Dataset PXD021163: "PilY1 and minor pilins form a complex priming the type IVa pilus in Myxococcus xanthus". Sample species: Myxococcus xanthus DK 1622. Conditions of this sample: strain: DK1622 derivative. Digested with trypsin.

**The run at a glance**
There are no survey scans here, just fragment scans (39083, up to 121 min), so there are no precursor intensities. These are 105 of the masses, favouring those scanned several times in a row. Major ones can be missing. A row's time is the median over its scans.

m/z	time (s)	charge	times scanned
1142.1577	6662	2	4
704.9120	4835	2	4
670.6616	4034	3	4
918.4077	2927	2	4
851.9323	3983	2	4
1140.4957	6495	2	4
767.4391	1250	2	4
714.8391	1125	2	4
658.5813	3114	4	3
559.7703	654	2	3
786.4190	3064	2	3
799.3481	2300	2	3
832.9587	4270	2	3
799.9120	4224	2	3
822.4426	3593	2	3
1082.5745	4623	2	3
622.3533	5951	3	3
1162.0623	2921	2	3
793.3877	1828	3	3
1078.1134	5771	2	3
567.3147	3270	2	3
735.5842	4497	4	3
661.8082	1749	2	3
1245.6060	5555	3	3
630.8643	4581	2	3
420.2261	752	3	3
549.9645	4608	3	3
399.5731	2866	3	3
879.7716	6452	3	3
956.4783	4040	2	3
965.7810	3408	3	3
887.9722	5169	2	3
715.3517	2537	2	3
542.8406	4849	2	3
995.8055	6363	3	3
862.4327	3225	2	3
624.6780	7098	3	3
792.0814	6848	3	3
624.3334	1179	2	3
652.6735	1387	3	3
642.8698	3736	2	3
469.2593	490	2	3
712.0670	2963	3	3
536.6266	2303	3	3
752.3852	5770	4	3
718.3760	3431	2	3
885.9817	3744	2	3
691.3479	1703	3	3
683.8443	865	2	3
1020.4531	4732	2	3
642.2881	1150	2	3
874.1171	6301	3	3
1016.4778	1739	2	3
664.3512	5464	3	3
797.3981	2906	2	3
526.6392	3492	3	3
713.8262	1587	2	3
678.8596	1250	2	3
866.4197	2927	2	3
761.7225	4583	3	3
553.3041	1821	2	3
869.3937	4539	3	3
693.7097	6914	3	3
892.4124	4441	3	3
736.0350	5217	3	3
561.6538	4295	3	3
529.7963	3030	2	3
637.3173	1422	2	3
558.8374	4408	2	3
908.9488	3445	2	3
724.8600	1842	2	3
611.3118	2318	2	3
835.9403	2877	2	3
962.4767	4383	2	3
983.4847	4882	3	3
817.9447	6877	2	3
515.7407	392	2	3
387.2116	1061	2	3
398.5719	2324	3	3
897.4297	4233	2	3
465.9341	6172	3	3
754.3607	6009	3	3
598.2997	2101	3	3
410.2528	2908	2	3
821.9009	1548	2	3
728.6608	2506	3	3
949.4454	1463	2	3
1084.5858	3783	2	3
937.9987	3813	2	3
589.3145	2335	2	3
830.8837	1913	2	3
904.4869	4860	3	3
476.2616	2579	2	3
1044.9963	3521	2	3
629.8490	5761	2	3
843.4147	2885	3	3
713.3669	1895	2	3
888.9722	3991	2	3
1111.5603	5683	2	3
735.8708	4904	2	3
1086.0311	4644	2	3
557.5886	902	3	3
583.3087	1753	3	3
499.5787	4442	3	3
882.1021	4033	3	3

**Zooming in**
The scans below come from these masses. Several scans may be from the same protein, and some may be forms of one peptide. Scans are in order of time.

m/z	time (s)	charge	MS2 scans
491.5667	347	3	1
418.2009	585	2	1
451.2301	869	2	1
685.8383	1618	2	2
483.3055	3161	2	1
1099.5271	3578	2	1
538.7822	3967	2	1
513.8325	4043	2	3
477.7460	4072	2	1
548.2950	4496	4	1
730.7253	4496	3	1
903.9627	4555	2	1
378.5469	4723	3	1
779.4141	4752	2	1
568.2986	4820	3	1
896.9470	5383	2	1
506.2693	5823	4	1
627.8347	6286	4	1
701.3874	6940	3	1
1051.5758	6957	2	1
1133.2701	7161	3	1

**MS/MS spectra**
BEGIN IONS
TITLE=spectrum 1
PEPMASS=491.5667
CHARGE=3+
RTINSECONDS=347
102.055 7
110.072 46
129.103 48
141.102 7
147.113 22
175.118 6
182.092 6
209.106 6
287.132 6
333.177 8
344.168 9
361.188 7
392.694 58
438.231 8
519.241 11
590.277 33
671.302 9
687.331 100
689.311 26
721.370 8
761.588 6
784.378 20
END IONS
Fragment matches: 687.331 y7; 392.694 y8++; 129.103 y1-H2O; 590.277 y6; 689.311 b7; 147.113 y1; 784.378 y8; 519.241 y5; 344.168 y7++; 671.302 b7-H2O; 333.177 y3; 102.055 imm E; 287.132 y6-NH3++
Top hit: TKEDAGSPPAGEGEK, probability 0.90

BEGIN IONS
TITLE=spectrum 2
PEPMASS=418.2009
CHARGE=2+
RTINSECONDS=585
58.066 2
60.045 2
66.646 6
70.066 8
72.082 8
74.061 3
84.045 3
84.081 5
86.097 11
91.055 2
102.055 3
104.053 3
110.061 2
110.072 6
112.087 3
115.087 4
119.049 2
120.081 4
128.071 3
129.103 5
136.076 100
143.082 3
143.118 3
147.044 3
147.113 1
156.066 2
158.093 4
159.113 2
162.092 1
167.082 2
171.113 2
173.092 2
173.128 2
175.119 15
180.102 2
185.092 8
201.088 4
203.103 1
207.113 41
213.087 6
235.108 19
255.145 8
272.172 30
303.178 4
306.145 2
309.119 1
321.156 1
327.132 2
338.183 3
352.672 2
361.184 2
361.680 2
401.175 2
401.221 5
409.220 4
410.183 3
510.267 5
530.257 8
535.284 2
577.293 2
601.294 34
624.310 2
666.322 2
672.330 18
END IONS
Fragment matches: 136.076 imm Y; 207.113 a2; 601.294 y5; 272.172 y2; 235.108 b2; 672.330 y6; 175.119 y1; 255.145 y2-NH3; 70.066 imm P; 530.257 y4; 115.087 internal AA-CO; 201.088 internal AE; 158.093 y1-NH3; 84.045 imm E-H2O; 112.087 imm R-NH3; 102.055 imm E; 143.082 internal AA; 306.145 b3; 173.092 internal AE-CO
Top hit: YAAEEPR, probability 0.99

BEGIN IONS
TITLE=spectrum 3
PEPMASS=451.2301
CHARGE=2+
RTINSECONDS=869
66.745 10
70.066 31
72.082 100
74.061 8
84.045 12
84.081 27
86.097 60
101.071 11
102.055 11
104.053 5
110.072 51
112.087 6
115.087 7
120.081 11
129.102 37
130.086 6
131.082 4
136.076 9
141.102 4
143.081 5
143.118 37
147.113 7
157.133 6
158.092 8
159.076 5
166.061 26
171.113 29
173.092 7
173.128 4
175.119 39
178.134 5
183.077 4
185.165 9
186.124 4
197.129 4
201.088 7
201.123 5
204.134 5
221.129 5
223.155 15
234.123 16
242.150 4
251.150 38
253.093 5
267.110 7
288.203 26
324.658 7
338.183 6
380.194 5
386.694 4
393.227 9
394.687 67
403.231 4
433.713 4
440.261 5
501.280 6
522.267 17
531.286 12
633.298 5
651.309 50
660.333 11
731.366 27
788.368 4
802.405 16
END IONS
Fragment matches: 394.687 y6++; 86.097 imm L/I; 110.072 imm H; 651.309 y5; 175.119 y1; 251.150 b2; 522.267 y4; 223.155 a2; 84.045 imm E-H2O; 120.081 imm F; 102.055 imm E; 393.227 y3; 158.092 y1-NH3; 112.087 imm R-NH3; 633.298 y5-H2O; 380.194 b3; 788.368 y6
Top hit: LHEEFAR, probability 0.99

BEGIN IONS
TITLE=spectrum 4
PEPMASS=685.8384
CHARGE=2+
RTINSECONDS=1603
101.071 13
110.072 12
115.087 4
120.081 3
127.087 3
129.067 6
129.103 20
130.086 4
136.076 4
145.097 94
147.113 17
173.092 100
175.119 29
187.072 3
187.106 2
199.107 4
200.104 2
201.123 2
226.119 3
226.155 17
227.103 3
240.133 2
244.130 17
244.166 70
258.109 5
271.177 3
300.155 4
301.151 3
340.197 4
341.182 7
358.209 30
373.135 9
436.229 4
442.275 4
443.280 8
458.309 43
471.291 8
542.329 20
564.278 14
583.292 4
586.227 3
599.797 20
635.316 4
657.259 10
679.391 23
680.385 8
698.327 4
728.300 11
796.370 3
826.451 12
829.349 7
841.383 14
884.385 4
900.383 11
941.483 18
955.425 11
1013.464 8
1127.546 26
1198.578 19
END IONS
Fragment matches: 173.092 b2; 145.097 a2; 244.166 y2; 358.209 y3; 1127.546 y10; 679.391 y6; 129.103 y1-H2O; 542.329 y5; 599.797 y11++; 1198.578 y11; 941.483 y8; 147.113 y1; 244.130 b3; 226.155 y2-H2O; 564.278 y10++; 101.071 internal AG-CO; 110.072 imm H; 826.451 y7; 900.383 b9; 373.135 internal AGED; 1013.464 b10; 471.291 y4; 341.182 y3-NH3; 829.349 b8; 129.067 internal AG; 258.109 internal AGE; 340.197 y6++; 635.316 y12++; 436.229 internal HAIN; 130.086 y1-NH3; 226.119 b3-H2O; 120.081 imm F; 187.072 internal GE; 301.151 b4; 200.104 internal AAG
Top hit: TAAGEDFHAINPK, probability 0.99

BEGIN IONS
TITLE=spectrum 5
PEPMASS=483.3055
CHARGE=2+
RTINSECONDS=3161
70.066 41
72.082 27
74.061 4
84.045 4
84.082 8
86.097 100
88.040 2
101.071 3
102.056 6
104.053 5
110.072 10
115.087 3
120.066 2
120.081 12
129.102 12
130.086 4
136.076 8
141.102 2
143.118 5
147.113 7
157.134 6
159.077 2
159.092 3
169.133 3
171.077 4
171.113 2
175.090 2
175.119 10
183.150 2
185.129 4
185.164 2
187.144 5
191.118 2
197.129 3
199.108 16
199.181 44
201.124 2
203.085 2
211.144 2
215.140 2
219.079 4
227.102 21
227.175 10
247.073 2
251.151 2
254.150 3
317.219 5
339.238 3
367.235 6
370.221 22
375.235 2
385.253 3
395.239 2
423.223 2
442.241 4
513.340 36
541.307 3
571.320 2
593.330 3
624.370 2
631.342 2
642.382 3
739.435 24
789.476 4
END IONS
Fragment matches: 86.097 imm L/I; 199.181 a2; 70.066 imm P; 513.340 y5; 72.082 imm V; 739.435 y7; 370.221 y7++; 227.102 internal PE; 199.108 internal PE-CO; 129.102 y1-H2O; 227.175 b2; 84.082 imm K-NH3; 147.113 y1; 102.056 imm E; 367.235 internal PVGL; 143.118 internal GL-CO; 317.219 y3; 84.045 imm E-H2O; 130.086 y1-NH3; 254.150 internal PVG; 593.330 internal PEPVGL; 169.133 internal PV-CO; 197.129 internal PV; 642.382 y6; 624.370 y6-H2O; 171.113 internal GL; 183.150 internal LP-CO; 423.223 internal PEPV; 211.144 internal LP
Top hit: LLPEPVGLK, probability 0.99

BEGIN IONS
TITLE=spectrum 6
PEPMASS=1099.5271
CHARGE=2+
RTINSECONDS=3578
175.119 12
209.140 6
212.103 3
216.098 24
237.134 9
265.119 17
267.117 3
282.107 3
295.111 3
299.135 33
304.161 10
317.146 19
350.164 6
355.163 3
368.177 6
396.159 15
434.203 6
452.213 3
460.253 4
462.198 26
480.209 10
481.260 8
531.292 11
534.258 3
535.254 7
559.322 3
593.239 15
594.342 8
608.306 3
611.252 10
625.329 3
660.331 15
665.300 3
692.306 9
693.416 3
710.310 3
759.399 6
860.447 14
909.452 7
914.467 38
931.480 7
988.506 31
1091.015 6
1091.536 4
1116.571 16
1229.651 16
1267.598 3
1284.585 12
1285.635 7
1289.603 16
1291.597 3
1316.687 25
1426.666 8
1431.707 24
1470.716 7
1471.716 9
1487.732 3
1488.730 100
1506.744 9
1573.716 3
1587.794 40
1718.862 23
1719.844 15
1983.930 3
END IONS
Fragment matches: 914.467 y8; 988.506 b10-H2O; 1289.603 y11; 175.119 y1; 1284.585 b12; 1426.666 y12; 909.452 b9; 1091.015 precursor-NH3++; 460.253 y4; 1573.716 y13; 212.103 b2; 452.213 b5-NH3; 559.322 y5; 625.329 b7; 608.306 b7-NH3; 1267.598 b12-NH3
Top hit: NPLGSGVFHPYDPEEVPSTR, probability 0.90
Likely co-fragmented peptide: SQTYMVGNSLQGATVENIER (2+), giving 216.098 b2; 304.161 y2; 317.146 b3; 480.209 b4; 531.292 y4; 611.252 b5; 660.331 y5; 759.399 y6; 860.447 y7; 931.480 y8; 1116.571 y10; 1229.651 y11; 1316.687 y12

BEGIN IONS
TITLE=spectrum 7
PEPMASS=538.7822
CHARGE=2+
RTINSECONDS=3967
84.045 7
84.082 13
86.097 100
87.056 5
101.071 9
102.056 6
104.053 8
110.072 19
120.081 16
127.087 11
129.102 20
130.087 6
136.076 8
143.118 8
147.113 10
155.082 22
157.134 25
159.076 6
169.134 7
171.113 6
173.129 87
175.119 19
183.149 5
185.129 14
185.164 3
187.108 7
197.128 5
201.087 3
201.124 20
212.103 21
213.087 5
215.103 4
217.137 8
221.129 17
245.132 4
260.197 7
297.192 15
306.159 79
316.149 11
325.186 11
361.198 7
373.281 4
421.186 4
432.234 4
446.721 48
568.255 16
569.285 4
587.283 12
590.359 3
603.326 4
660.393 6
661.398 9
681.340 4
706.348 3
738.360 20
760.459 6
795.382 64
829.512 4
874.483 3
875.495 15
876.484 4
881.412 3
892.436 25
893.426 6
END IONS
Fragment matches: 86.097 imm L/I; 306.159 y2; 795.382 y7; 446.721 y8++; 892.436 y8; 157.134 a2; 155.082 internal PG; 212.103 internal PGG; 738.360 y6; 175.119 y1; 120.081 imm F; 568.255 y4; 185.129 b2; 587.283 internal PGGLFD; 127.087 internal PG-CO; 325.186 internal PGGL; 104.053 imm M; 143.118 internal GL-CO; 171.113 internal GL; 421.186 y3; 681.340 y5
Top hit: LAPGGLFDMR, probability 0.99
Likely co-fragmented peptide: SLDVASELLK (2+), giving 147.113 y1; 201.124 b2; 260.197 y2; 316.149 b3; 373.281 y3; 660.393 y6; 874.483 y8

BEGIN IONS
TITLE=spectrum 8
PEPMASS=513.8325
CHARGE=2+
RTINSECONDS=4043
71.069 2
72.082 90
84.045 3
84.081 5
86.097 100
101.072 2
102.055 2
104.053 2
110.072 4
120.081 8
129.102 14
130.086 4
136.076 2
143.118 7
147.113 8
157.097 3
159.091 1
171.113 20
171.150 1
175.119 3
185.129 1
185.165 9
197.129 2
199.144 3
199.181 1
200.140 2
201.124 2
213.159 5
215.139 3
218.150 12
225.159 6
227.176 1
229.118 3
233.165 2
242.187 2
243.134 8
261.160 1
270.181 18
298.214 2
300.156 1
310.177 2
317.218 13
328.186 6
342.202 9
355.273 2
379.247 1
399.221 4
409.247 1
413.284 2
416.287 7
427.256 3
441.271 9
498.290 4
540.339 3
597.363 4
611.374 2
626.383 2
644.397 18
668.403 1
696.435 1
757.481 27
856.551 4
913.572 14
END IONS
Fragment matches: 86.097 imm L/I; 72.082 imm V; 757.481 y7; 171.113 b2; 270.181 b3; 644.397 y6; 129.102 y1-H2O; 913.572 y9; 317.218 y3; 218.150 y2; 342.202 internal VLE; 185.165 internal VL-CO; 441.271 internal VLEV; 243.134 internal LE; 147.113 y1; 416.287 y4; 143.118 a2; 328.186 internal EVV; 84.081 imm K-NH3; 213.159 internal VL; 856.551 y8; 399.221 internal GVLE; 130.086 y1-NH3; 215.139 internal LE-CO; 229.118 internal EV; 427.256 internal EVVV; 199.144 internal VV; 157.097 internal GV; 84.045 imm E-H2O; 102.055 imm E; 242.187 a3; 626.383 y6-H2O; 611.374 b6; 201.124 y2-NH3; 200.140 y2-H2O; 298.214 internal VVV; 310.177 internal EVV-H2O; 171.150 internal VV-CO; 379.247 y7++
Top hit: LGVLEVVVAK, probability 0.99

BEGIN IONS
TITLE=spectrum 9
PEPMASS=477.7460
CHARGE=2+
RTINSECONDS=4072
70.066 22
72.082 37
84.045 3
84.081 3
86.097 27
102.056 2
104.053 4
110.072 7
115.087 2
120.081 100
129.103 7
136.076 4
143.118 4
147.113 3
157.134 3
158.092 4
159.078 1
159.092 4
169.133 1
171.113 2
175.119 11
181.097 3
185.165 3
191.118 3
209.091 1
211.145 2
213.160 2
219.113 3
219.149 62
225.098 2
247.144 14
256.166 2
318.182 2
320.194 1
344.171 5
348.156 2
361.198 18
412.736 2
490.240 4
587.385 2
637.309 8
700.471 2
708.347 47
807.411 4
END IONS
Fragment matches: 120.081 imm F; 219.149 a2; 708.347 y5; 72.082 imm V; 361.198 y2; 247.144 b2; 175.119 y1; 637.309 y4; 344.171 y2-NH3; 807.411 y6; 159.092 imm W; 490.240 y3; 158.092 y1-NH3; 143.118 internal VA-CO; 219.113 internal AF; 191.118 internal AF-CO; 84.045 imm E-H2O; 318.182 b3; 171.113 internal VA; 102.056 imm E; 348.156 internal AFE
Top hit: FVAFEWR, probability 0.99

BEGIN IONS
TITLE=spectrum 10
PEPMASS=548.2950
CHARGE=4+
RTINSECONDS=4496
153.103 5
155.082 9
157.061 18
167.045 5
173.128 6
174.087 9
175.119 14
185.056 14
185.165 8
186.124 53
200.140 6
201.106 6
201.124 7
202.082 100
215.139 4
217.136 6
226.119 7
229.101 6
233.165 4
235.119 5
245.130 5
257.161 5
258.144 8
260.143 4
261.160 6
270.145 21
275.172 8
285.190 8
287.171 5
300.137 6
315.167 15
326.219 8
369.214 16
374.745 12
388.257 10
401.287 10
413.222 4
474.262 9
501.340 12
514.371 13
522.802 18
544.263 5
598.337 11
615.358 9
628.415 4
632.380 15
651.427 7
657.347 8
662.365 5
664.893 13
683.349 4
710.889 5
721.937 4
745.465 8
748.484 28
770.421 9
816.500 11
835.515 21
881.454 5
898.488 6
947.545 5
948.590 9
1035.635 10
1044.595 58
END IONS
Fragment matches: 748.484 y6; 835.515 y7; 175.119 y1; 514.371 y4; 374.745 y6++; 598.337 y10++; 401.287 y3; 1035.635 y9; 948.590 y8; 474.262 y13+++; 326.219 y5++; 226.119 internal PGA; 651.427 y5; 710.889 y13++; 662.365 y12++; 260.143 b2
Top hit: MKLFYSPGAC(+57.02)SLSPHIILR, probability 0.99

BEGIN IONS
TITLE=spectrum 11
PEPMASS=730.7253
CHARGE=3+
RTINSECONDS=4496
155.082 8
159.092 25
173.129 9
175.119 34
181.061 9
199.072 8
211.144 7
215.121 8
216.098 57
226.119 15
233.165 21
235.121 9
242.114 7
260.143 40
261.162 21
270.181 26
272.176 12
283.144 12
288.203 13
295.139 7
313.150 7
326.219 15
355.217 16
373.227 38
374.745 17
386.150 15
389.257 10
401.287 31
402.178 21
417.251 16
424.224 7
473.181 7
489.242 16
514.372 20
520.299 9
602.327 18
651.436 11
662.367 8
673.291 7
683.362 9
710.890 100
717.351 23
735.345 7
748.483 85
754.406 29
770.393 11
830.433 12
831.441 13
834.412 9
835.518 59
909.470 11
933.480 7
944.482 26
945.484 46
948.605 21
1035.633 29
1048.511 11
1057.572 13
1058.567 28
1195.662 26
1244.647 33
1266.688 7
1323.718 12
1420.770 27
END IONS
The same neutral mass as scan 10, at another charge and at about the same time. The peaks in common include scan 10's y5++, y6, y6++, y7, y8, y9, y12++ and y13++.
Fragment matches: 710.890 y13++; 748.483 y6; 835.518 y7; 260.143 b2; 373.227 b3; 175.119 y1; 401.287 y3; 1035.633 y9; 754.406 y14++; 1420.770 y13; 1195.662 y10; 233.165 internal LF-CO; 261.162 internal LF; 948.605 y8; 514.372 y4; 374.745 y6++; 355.217 b3-H2O; 226.119 internal PGA; 386.150 internal PGAC(+57.02); 326.219 y5++; 288.203 y2; 1323.718 y12; 909.470 y16++; 651.436 y5; 770.393 b6; 389.257 internal KLF; 520.299 b4; 683.362 b5; 235.121 internal PH; 155.082 internal PG; 662.367 y12++; 242.114 internal SPG; 313.150 internal SPGA; 473.181 internal PGAC(+57.02)S; 1266.688 y11; 424.224 internal LFY
Top hit: MKLFYSPGAC(+57.02)SLSPHIILR, probability 0.99

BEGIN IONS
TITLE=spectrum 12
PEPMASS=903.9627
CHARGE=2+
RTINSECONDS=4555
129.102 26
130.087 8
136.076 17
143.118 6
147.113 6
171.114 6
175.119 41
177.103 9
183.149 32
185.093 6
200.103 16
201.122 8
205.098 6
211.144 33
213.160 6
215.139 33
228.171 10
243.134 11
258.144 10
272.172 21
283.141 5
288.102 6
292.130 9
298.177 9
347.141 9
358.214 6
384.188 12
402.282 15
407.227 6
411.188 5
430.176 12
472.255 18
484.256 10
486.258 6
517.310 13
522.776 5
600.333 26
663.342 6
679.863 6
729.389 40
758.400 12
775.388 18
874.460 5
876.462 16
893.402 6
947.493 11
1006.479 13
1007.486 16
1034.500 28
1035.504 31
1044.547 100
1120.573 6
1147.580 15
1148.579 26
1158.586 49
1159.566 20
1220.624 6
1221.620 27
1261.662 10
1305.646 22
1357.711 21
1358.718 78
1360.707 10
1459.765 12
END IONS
Fragment matches: 1044.547 y9; 1158.586 y10; 175.119 y1; 729.389 y6; 1305.646 y11; 472.255 internal PLFN; 876.462 y7; 402.282 y3; 517.310 y4; 758.400 y13++; 947.493 y8; 484.256 b5-H2O; 298.177 internal SPL; 177.103 a2; 292.130 b3; 205.098 b2; 358.214 internal PLF; 283.141 internal NPA; 522.776 y9++
Top hit: GFSPLFNPAFPDDVKR, probability 0.99
Likely co-fragmented peptide: VASDLVTIIDDGTVSSGR (2+), giving 171.114 b2; 258.144 b3; 486.258 b5; 663.342 y7; 893.402 y9; 1006.479 y10

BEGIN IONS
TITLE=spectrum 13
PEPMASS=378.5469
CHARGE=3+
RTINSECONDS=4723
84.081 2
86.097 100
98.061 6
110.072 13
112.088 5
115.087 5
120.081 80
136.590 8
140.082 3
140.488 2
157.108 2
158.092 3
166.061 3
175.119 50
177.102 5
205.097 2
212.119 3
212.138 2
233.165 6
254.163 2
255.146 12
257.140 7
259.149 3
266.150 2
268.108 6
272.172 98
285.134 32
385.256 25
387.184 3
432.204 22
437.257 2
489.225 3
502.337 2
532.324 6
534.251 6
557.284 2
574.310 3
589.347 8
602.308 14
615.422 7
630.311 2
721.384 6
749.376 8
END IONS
Fragment matches: 86.097 imm L/I; 272.172 y2; 120.081 imm F; 175.119 y1; 285.134 b2; 385.256 y3; 432.204 b3; 602.308 b5; 110.072 imm H; 255.146 y2-NH3; 749.376 b6; 589.347 y5; 136.590 y2++; 257.140 a2; 721.384 a6; 532.324 y4; 112.088 imm R-NH3; 177.102 internal GF-CO; 158.092 y1-NH3; 574.310 a5; 254.163 y2-H2O; 205.097 internal GF; 157.108 y1-H2O
Top hit: FHFLGFLPR, probability 0.99

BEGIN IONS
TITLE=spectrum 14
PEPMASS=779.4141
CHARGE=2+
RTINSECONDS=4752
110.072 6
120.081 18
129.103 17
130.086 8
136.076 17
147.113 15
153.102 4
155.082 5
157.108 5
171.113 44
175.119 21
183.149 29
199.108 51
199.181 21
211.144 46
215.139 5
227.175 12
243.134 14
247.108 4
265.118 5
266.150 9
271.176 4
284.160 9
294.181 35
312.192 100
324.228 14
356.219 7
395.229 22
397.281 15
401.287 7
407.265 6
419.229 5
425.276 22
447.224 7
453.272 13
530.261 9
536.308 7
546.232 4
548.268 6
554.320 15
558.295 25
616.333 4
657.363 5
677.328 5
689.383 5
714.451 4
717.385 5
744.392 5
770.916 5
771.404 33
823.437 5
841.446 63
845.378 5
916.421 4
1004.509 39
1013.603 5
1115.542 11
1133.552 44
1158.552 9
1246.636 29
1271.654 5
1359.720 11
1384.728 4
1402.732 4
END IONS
Fragment matches: 312.192 b3; 841.446 y7; 199.108 b2; 211.144 internal PL; 171.113 a2; 1133.552 y9; 1004.509 y8; 294.181 y2; 183.149 internal PL-CO; 1246.636 y10; 558.295 y4; 395.229 y3; 425.276 b4; 199.181 internal LI-CO; 120.081 imm F; 136.076 imm Y; 129.103 y1-H2O; 147.113 y1; 397.281 a4; 554.320 b5; 324.228 internal PLI; 243.134 internal IE; 453.272 internal PLIE; 227.175 internal LI; 1359.720 y11; 1115.542 y9-H2O; 266.150 internal PSV-H2O; 284.160 internal PSV; 130.086 y1-NH3; 356.219 internal LIE; 447.224 internal YPSV; 536.308 b5-H2O; 548.268 internal PSVYT; 407.265 b4-H2O; 657.363 y5; 717.385 b6; 215.139 internal IE-CO; 744.392 y6; 265.118 internal YT; 823.437 y7-H2O; 689.383 a6; 616.333 internal PLIEY; 247.108 internal YT-H2O
Top hit: TPLIEYPSVYTFK, probability 0.99

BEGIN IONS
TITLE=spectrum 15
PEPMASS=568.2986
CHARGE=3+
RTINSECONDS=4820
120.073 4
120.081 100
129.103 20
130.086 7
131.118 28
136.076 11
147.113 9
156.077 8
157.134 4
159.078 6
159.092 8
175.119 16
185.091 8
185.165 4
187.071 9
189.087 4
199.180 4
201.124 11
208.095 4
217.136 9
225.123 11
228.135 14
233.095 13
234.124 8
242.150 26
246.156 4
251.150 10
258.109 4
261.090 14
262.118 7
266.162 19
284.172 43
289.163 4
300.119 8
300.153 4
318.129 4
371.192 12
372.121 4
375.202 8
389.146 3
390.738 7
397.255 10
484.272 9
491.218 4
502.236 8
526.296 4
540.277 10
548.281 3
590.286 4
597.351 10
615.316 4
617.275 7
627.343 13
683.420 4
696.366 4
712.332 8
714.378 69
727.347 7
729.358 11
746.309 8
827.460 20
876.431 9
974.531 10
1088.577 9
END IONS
Fragment matches: 120.081 imm F; 714.378 y6; 284.172 y2; 242.150 b2; 827.460 y7; 129.103 y1-H2O; 266.162 y2-H2O; 261.090 internal EM; 228.135 internal LN; 627.343 y5; 233.095 internal EM-CO; 371.192 b3; 729.358 b6; 225.123 b2-NH3; 201.124 internal IS; 974.531 y8; 251.150 internal IH; 397.255 y3; 147.113 y1; 1088.577 y9; 876.431 b7; 712.332 b6-NH3; 375.202 internal LNF; 234.124 internal NF-CO; 300.119 internal STE-H2O; 502.236 b4; 262.118 internal NF; 130.086 y1-NH3; 258.109 internal QE; 526.296 y4; 696.366 y6-H2O; 318.129 internal STE; 189.087 internal ST; 615.316 b5; 389.146 internal QEM
Top hit: LQEMLNFISTEIHK, probability 0.99

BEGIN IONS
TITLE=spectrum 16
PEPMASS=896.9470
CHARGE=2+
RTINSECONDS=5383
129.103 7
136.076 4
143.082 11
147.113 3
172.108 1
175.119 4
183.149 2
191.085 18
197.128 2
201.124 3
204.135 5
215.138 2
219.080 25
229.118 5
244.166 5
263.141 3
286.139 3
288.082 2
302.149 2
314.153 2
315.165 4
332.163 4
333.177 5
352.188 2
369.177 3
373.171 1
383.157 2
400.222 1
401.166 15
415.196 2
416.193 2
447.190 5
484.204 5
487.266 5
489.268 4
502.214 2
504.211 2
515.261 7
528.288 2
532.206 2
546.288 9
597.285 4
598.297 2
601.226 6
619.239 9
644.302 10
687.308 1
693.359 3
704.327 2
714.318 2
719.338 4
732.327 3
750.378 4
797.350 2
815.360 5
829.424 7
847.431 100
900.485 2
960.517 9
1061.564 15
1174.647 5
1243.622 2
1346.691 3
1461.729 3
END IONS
Fragment matches: 847.431 y9; 219.080 b2; 191.085 a2; 1061.564 y11; 401.166 internal LDGD; 960.517 y10; 546.288 y6; 619.239 b6; 829.424 y9-H2O; 129.103 y1-H2O; 515.261 internal PGFGGV; 601.226 b6-H2O; 229.118 internal LD; 815.360 b8-H2O; 1174.647 y12; 204.135 y2; 333.177 y3; 447.190 b4; 750.378 y8; 332.163 b3; 489.268 y5; 315.165 y3-H2O; 201.124 internal LD-CO; 693.359 y7; 286.139 internal LDG; 1346.691 y14; 147.113 y1; 1461.729 y15; 732.327 b7; 288.082 internal DGD; 416.193 internal PGFGG; 197.128 internal IT-H2O; 215.138 internal IT; 314.153 b3-H2O; 504.211 b5; 714.318 b7-H2O; 302.149 internal PGF; 704.327 a7
Top hit: SMLDGDITIPGFGGVEGK, probability 0.99

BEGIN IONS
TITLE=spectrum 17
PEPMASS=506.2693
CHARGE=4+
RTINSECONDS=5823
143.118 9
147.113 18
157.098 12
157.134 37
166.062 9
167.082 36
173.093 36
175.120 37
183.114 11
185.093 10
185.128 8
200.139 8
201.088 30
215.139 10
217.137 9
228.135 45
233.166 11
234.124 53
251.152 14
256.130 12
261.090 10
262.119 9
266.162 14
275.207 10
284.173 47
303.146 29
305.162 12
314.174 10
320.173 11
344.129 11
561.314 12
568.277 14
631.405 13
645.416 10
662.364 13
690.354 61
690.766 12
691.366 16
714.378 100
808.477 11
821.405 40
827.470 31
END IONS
Relative to scan 15, the neutral mass is about 319.17 Da heavier. Shared peaks include scan 15's y1, y2, y6 and y7. Shifted by that mass: scan 15's b2 to 561.314 (b4 here), b3 to 690.354 (b5 here), b4 to 821.405 (b6 here).
Fragment matches: 714.378 y6; 690.354 b5; 284.173 y2; 821.405 b6; 827.470 y7; 303.146 b2-NH3; 147.113 y1; 266.162 y2-H2O; 662.364 a5; 561.314 b4; 320.173 b2; 314.174 y5++
Top hit: YRLQEMLNFISTEIHK, probability 0.99

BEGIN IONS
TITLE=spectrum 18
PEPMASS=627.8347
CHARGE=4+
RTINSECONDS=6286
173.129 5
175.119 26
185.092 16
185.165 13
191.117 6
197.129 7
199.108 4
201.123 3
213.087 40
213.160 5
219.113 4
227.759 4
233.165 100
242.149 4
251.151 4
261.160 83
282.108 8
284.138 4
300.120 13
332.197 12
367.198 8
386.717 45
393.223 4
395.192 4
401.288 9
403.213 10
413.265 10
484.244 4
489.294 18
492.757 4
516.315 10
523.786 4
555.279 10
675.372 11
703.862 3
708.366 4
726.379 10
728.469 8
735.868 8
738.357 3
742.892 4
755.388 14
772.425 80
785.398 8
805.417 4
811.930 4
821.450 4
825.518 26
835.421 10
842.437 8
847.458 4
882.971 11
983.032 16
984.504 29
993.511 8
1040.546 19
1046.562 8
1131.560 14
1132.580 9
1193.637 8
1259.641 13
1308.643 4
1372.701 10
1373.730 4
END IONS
Fragment matches: 233.165 a2; 261.160 b2; 772.425 y5; 386.717 y5++; 213.087 internal PD; 984.504 y7; 175.119 y1; 1040.546 y17++; 489.294 y3; 185.092 internal PD-CO; 983.032 y16++; 755.388 y11++; 1259.641 y9; 300.120 internal PDS; 332.197 b3; 882.971 y14++; 675.372 y4; 555.279 internal PDSLAA; 726.379 y18+++; 282.108 internal PDS-H2O; 191.117 internal FA-CO; 173.129 internal SL-CO; 492.757 y7++; 393.223 internal AAIH; 219.113 internal FA; 284.138 internal PW; 242.149 internal LQ; 811.930 y12++; 251.151 internal IH; 484.244 y7-NH3++; 847.458 y13++; 201.123 internal SL
Top hit: IFAPDSLAAIHLQFPDPWWKR, probability 0.99
Likely co-fragmented peptide: TPSFIMGVTGHRGEVLPVLDLLR (4+), giving 199.108 b2; 401.288 y3; 516.315 y4; 728.469 y6; 825.518 y7

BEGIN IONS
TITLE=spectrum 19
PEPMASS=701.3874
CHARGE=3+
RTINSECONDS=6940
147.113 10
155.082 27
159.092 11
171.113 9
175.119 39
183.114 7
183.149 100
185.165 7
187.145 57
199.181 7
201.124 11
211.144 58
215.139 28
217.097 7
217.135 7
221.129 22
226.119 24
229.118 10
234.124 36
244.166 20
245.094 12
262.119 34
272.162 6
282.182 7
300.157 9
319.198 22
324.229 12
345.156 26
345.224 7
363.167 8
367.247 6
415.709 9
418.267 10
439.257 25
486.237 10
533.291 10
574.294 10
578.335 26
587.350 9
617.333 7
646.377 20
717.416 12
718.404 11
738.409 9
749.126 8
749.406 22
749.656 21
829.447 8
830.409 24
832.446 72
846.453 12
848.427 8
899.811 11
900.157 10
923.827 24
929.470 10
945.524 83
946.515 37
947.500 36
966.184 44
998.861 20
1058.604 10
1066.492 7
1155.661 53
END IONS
Fragment matches: 183.149 internal PI-CO; 945.524 y9; 832.446 y8; 211.144 internal PI; 187.145 a2; 1155.661 y11; 215.139 b2; 578.335 y11++; 439.257 internal PILD; 830.409 b9-H2O; 319.198 y3; 244.166 a3; 646.377 y6; 717.416 y7; 324.229 internal PIL; 201.124 y2-NH3; 147.113 y1; 929.470 b10-H2O; 486.237 b5-H2O; 418.267 y4; 533.291 y5; 229.118 internal LD; 1058.604 y10; 300.157 internal LDA; 171.113 internal LG; 848.427 b9; 617.333 b6; 272.162 b3
Top hit: TLGTMISSGVPILDALDVTAK, probability 0.99

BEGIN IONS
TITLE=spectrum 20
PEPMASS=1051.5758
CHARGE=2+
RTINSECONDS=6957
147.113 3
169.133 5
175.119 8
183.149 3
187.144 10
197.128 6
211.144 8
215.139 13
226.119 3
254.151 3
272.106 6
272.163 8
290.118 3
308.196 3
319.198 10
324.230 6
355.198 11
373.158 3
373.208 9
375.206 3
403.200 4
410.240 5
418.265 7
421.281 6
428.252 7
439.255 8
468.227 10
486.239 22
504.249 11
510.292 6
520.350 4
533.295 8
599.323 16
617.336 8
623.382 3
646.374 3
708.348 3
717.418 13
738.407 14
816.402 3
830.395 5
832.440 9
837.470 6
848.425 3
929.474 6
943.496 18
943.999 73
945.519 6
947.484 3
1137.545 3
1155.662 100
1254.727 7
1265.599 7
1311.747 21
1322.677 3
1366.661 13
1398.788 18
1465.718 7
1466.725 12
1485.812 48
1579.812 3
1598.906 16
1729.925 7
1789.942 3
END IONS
Same neutral mass as scan 19, at another charge and at about the same time. Recurring here: that scan's y3, y4, y5, y6, y7, y8, y9 and y11.
Fragment matches: 1155.662 y11; 1485.812 y15; 486.239 b5-H2O; 1311.747 y13; 1398.788 y14; 1598.906 y16; 599.323 b6-H2O; 717.418 y7; 215.139 b2; 355.198 b4-H2O; 504.249 b5; 319.198 y3; 187.144 a2; 373.208 b4; 832.440 y8; 439.255 internal PILD; 533.295 y5; 272.163 b3; 211.144 internal PI; 617.336 b6; 1254.727 y12; 1729.925 y17; 418.265 y4; 272.106 internal GTM-H2O; 945.519 y9; 324.230 internal PIL; 510.292 internal PILDA; 197.128 b2-H2O; 929.474 b10-H2O; 830.395 b9-H2O; 403.200 internal LGTM; 646.374 y6; 183.149 internal PI-CO; 947.484 b10; 254.151 b3-H2O; 290.118 internal GTM; 147.113 y1; 848.425 b9
Top hit: TLGTMISSGVPILDALDVTAK, probability 0.99

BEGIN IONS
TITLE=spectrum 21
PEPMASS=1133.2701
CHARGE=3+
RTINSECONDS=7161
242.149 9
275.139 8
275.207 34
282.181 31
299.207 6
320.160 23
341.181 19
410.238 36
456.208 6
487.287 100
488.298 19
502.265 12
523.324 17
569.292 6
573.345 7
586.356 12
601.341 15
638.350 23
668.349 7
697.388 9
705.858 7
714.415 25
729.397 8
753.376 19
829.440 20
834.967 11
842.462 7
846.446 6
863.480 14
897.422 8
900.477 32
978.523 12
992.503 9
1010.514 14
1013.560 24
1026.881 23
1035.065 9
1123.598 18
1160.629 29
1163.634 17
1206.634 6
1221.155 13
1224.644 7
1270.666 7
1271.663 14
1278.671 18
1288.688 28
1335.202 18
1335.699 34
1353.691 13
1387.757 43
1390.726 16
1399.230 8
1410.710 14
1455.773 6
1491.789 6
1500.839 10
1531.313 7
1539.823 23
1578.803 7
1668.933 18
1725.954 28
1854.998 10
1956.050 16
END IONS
Fragment matches: 487.287 y4; 1387.757 y12; 410.238 internal PALQ; 1335.699 y25++ 13C; 275.207 y2; 900.477 y8; 282.181 internal PAL; 1160.629 y10; 1725.954 y16; 1288.688 y11; 714.415 y6; 1013.560 y9; 638.350 internal PALQLD; 1026.881 y29+++; 1539.823 y29++; 320.160 b3; 829.440 y7; 341.181 internal PDK; 1668.933 y15; 1278.671 y24++; 1335.202 y25++; 1163.634 y22++; 523.324 internal PALQL; 1956.050 y18; 1390.726 y26-NH3++; 1271.663 y11-NH3; 863.480 y16++; 1221.155 y23++; 586.356 y5; 978.523 y18++; 834.967 y15++; 1500.839 y13; 1854.998 y17; 1035.065 y19++; 697.388 y6-NH3; 242.149 internal LQ; 729.397 b7; 1399.230 y26++; 1531.313 y29-NH3++; 1270.666 y11-H2O; 1455.773 y27++
Top hit: GYVPALQLDDGSLLTEGPAIVQFLADQVPDKK, probability 0.99

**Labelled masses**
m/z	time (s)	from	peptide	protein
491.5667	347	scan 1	TKEDAGSPPAGEGEK	Uncharacterized protein (Q1D7I3)
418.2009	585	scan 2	YAAEEPR	rsmI
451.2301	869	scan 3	LHEEFAR	rsmI
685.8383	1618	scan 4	TAAGEDFHAINPK	gst
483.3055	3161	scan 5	LLPEPVGLK	trmB
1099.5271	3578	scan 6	NPLGSGVFHPYDPEEVPSTR	trmB
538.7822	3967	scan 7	LAPGGLFDMR	trmB
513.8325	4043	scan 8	LGVLEVVVAK	gst
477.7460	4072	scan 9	FVAFEWR	trmB
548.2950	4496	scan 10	MKLFYSPGAC(+57.02)SLSPHIILR	gst
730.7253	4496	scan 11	MKLFYSPGAC(+57.02)SLSPHIILR	gst
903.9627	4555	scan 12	GFSPLFNPAFPDDVKR	gst
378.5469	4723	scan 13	FHFLGFLPR	rsmI
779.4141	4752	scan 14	TPLIEYPSVYTFK	Uncharacterized protein (Q1D7I3)
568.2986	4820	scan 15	LQEMLNFISTEIHK	gst
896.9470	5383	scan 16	SMLDGDITIPGFGGVEGK	pilC
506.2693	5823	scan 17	YRLQEMLNFISTEIHK	gst
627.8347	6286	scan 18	IFAPDSLAAIHLQFPDPWWKR	trmB
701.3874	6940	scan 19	TLGTMISSGVPILDALDVTAK	pilC
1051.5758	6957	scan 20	TLGTMISSGVPILDALDVTAK	pilC
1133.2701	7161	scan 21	GYVPALQLDDGSLLTEGPAIVQFLADQVPDKK	gst

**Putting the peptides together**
- Scans 1 and 14: 2 peptides of Uncharacterized protein (MXAN_3189, Q1D7I3). These scans cover residues 2-29 of its 101 residues.
- Scans 2, 3 and 13: 3 peptides of Ribosomal RNA small subunit methyltransferase I (rsmI, Q1D6H8). These scans cover residues 131-139, 192-198 and 208-214 of its 276 residues.
- Scans 4, 8, 10, 11, 12, 15, 17 and 21: 7 peptides of Glutathione S-transferase (gst, Q1CZB6). These scans cover residues 1-19, 37-81, 92-123 and 133-142 of its 202 residues.
- Scans 5, 6, 7, 9 and 18: 5 peptides of tRNA (guanine-N(7)-)-methyltransferase (trmB, Q1D096). These scans cover residues 6-14, 58-64, 97-117, 137-146 and 167-186 of its 206 residues.
- Scans 16, 19 and 20: 2 peptides of Type IV pilus assembly protein PilC (pilC, Q1D0A0). These scans cover residues 61-78 and 289-309 of its 417 residues.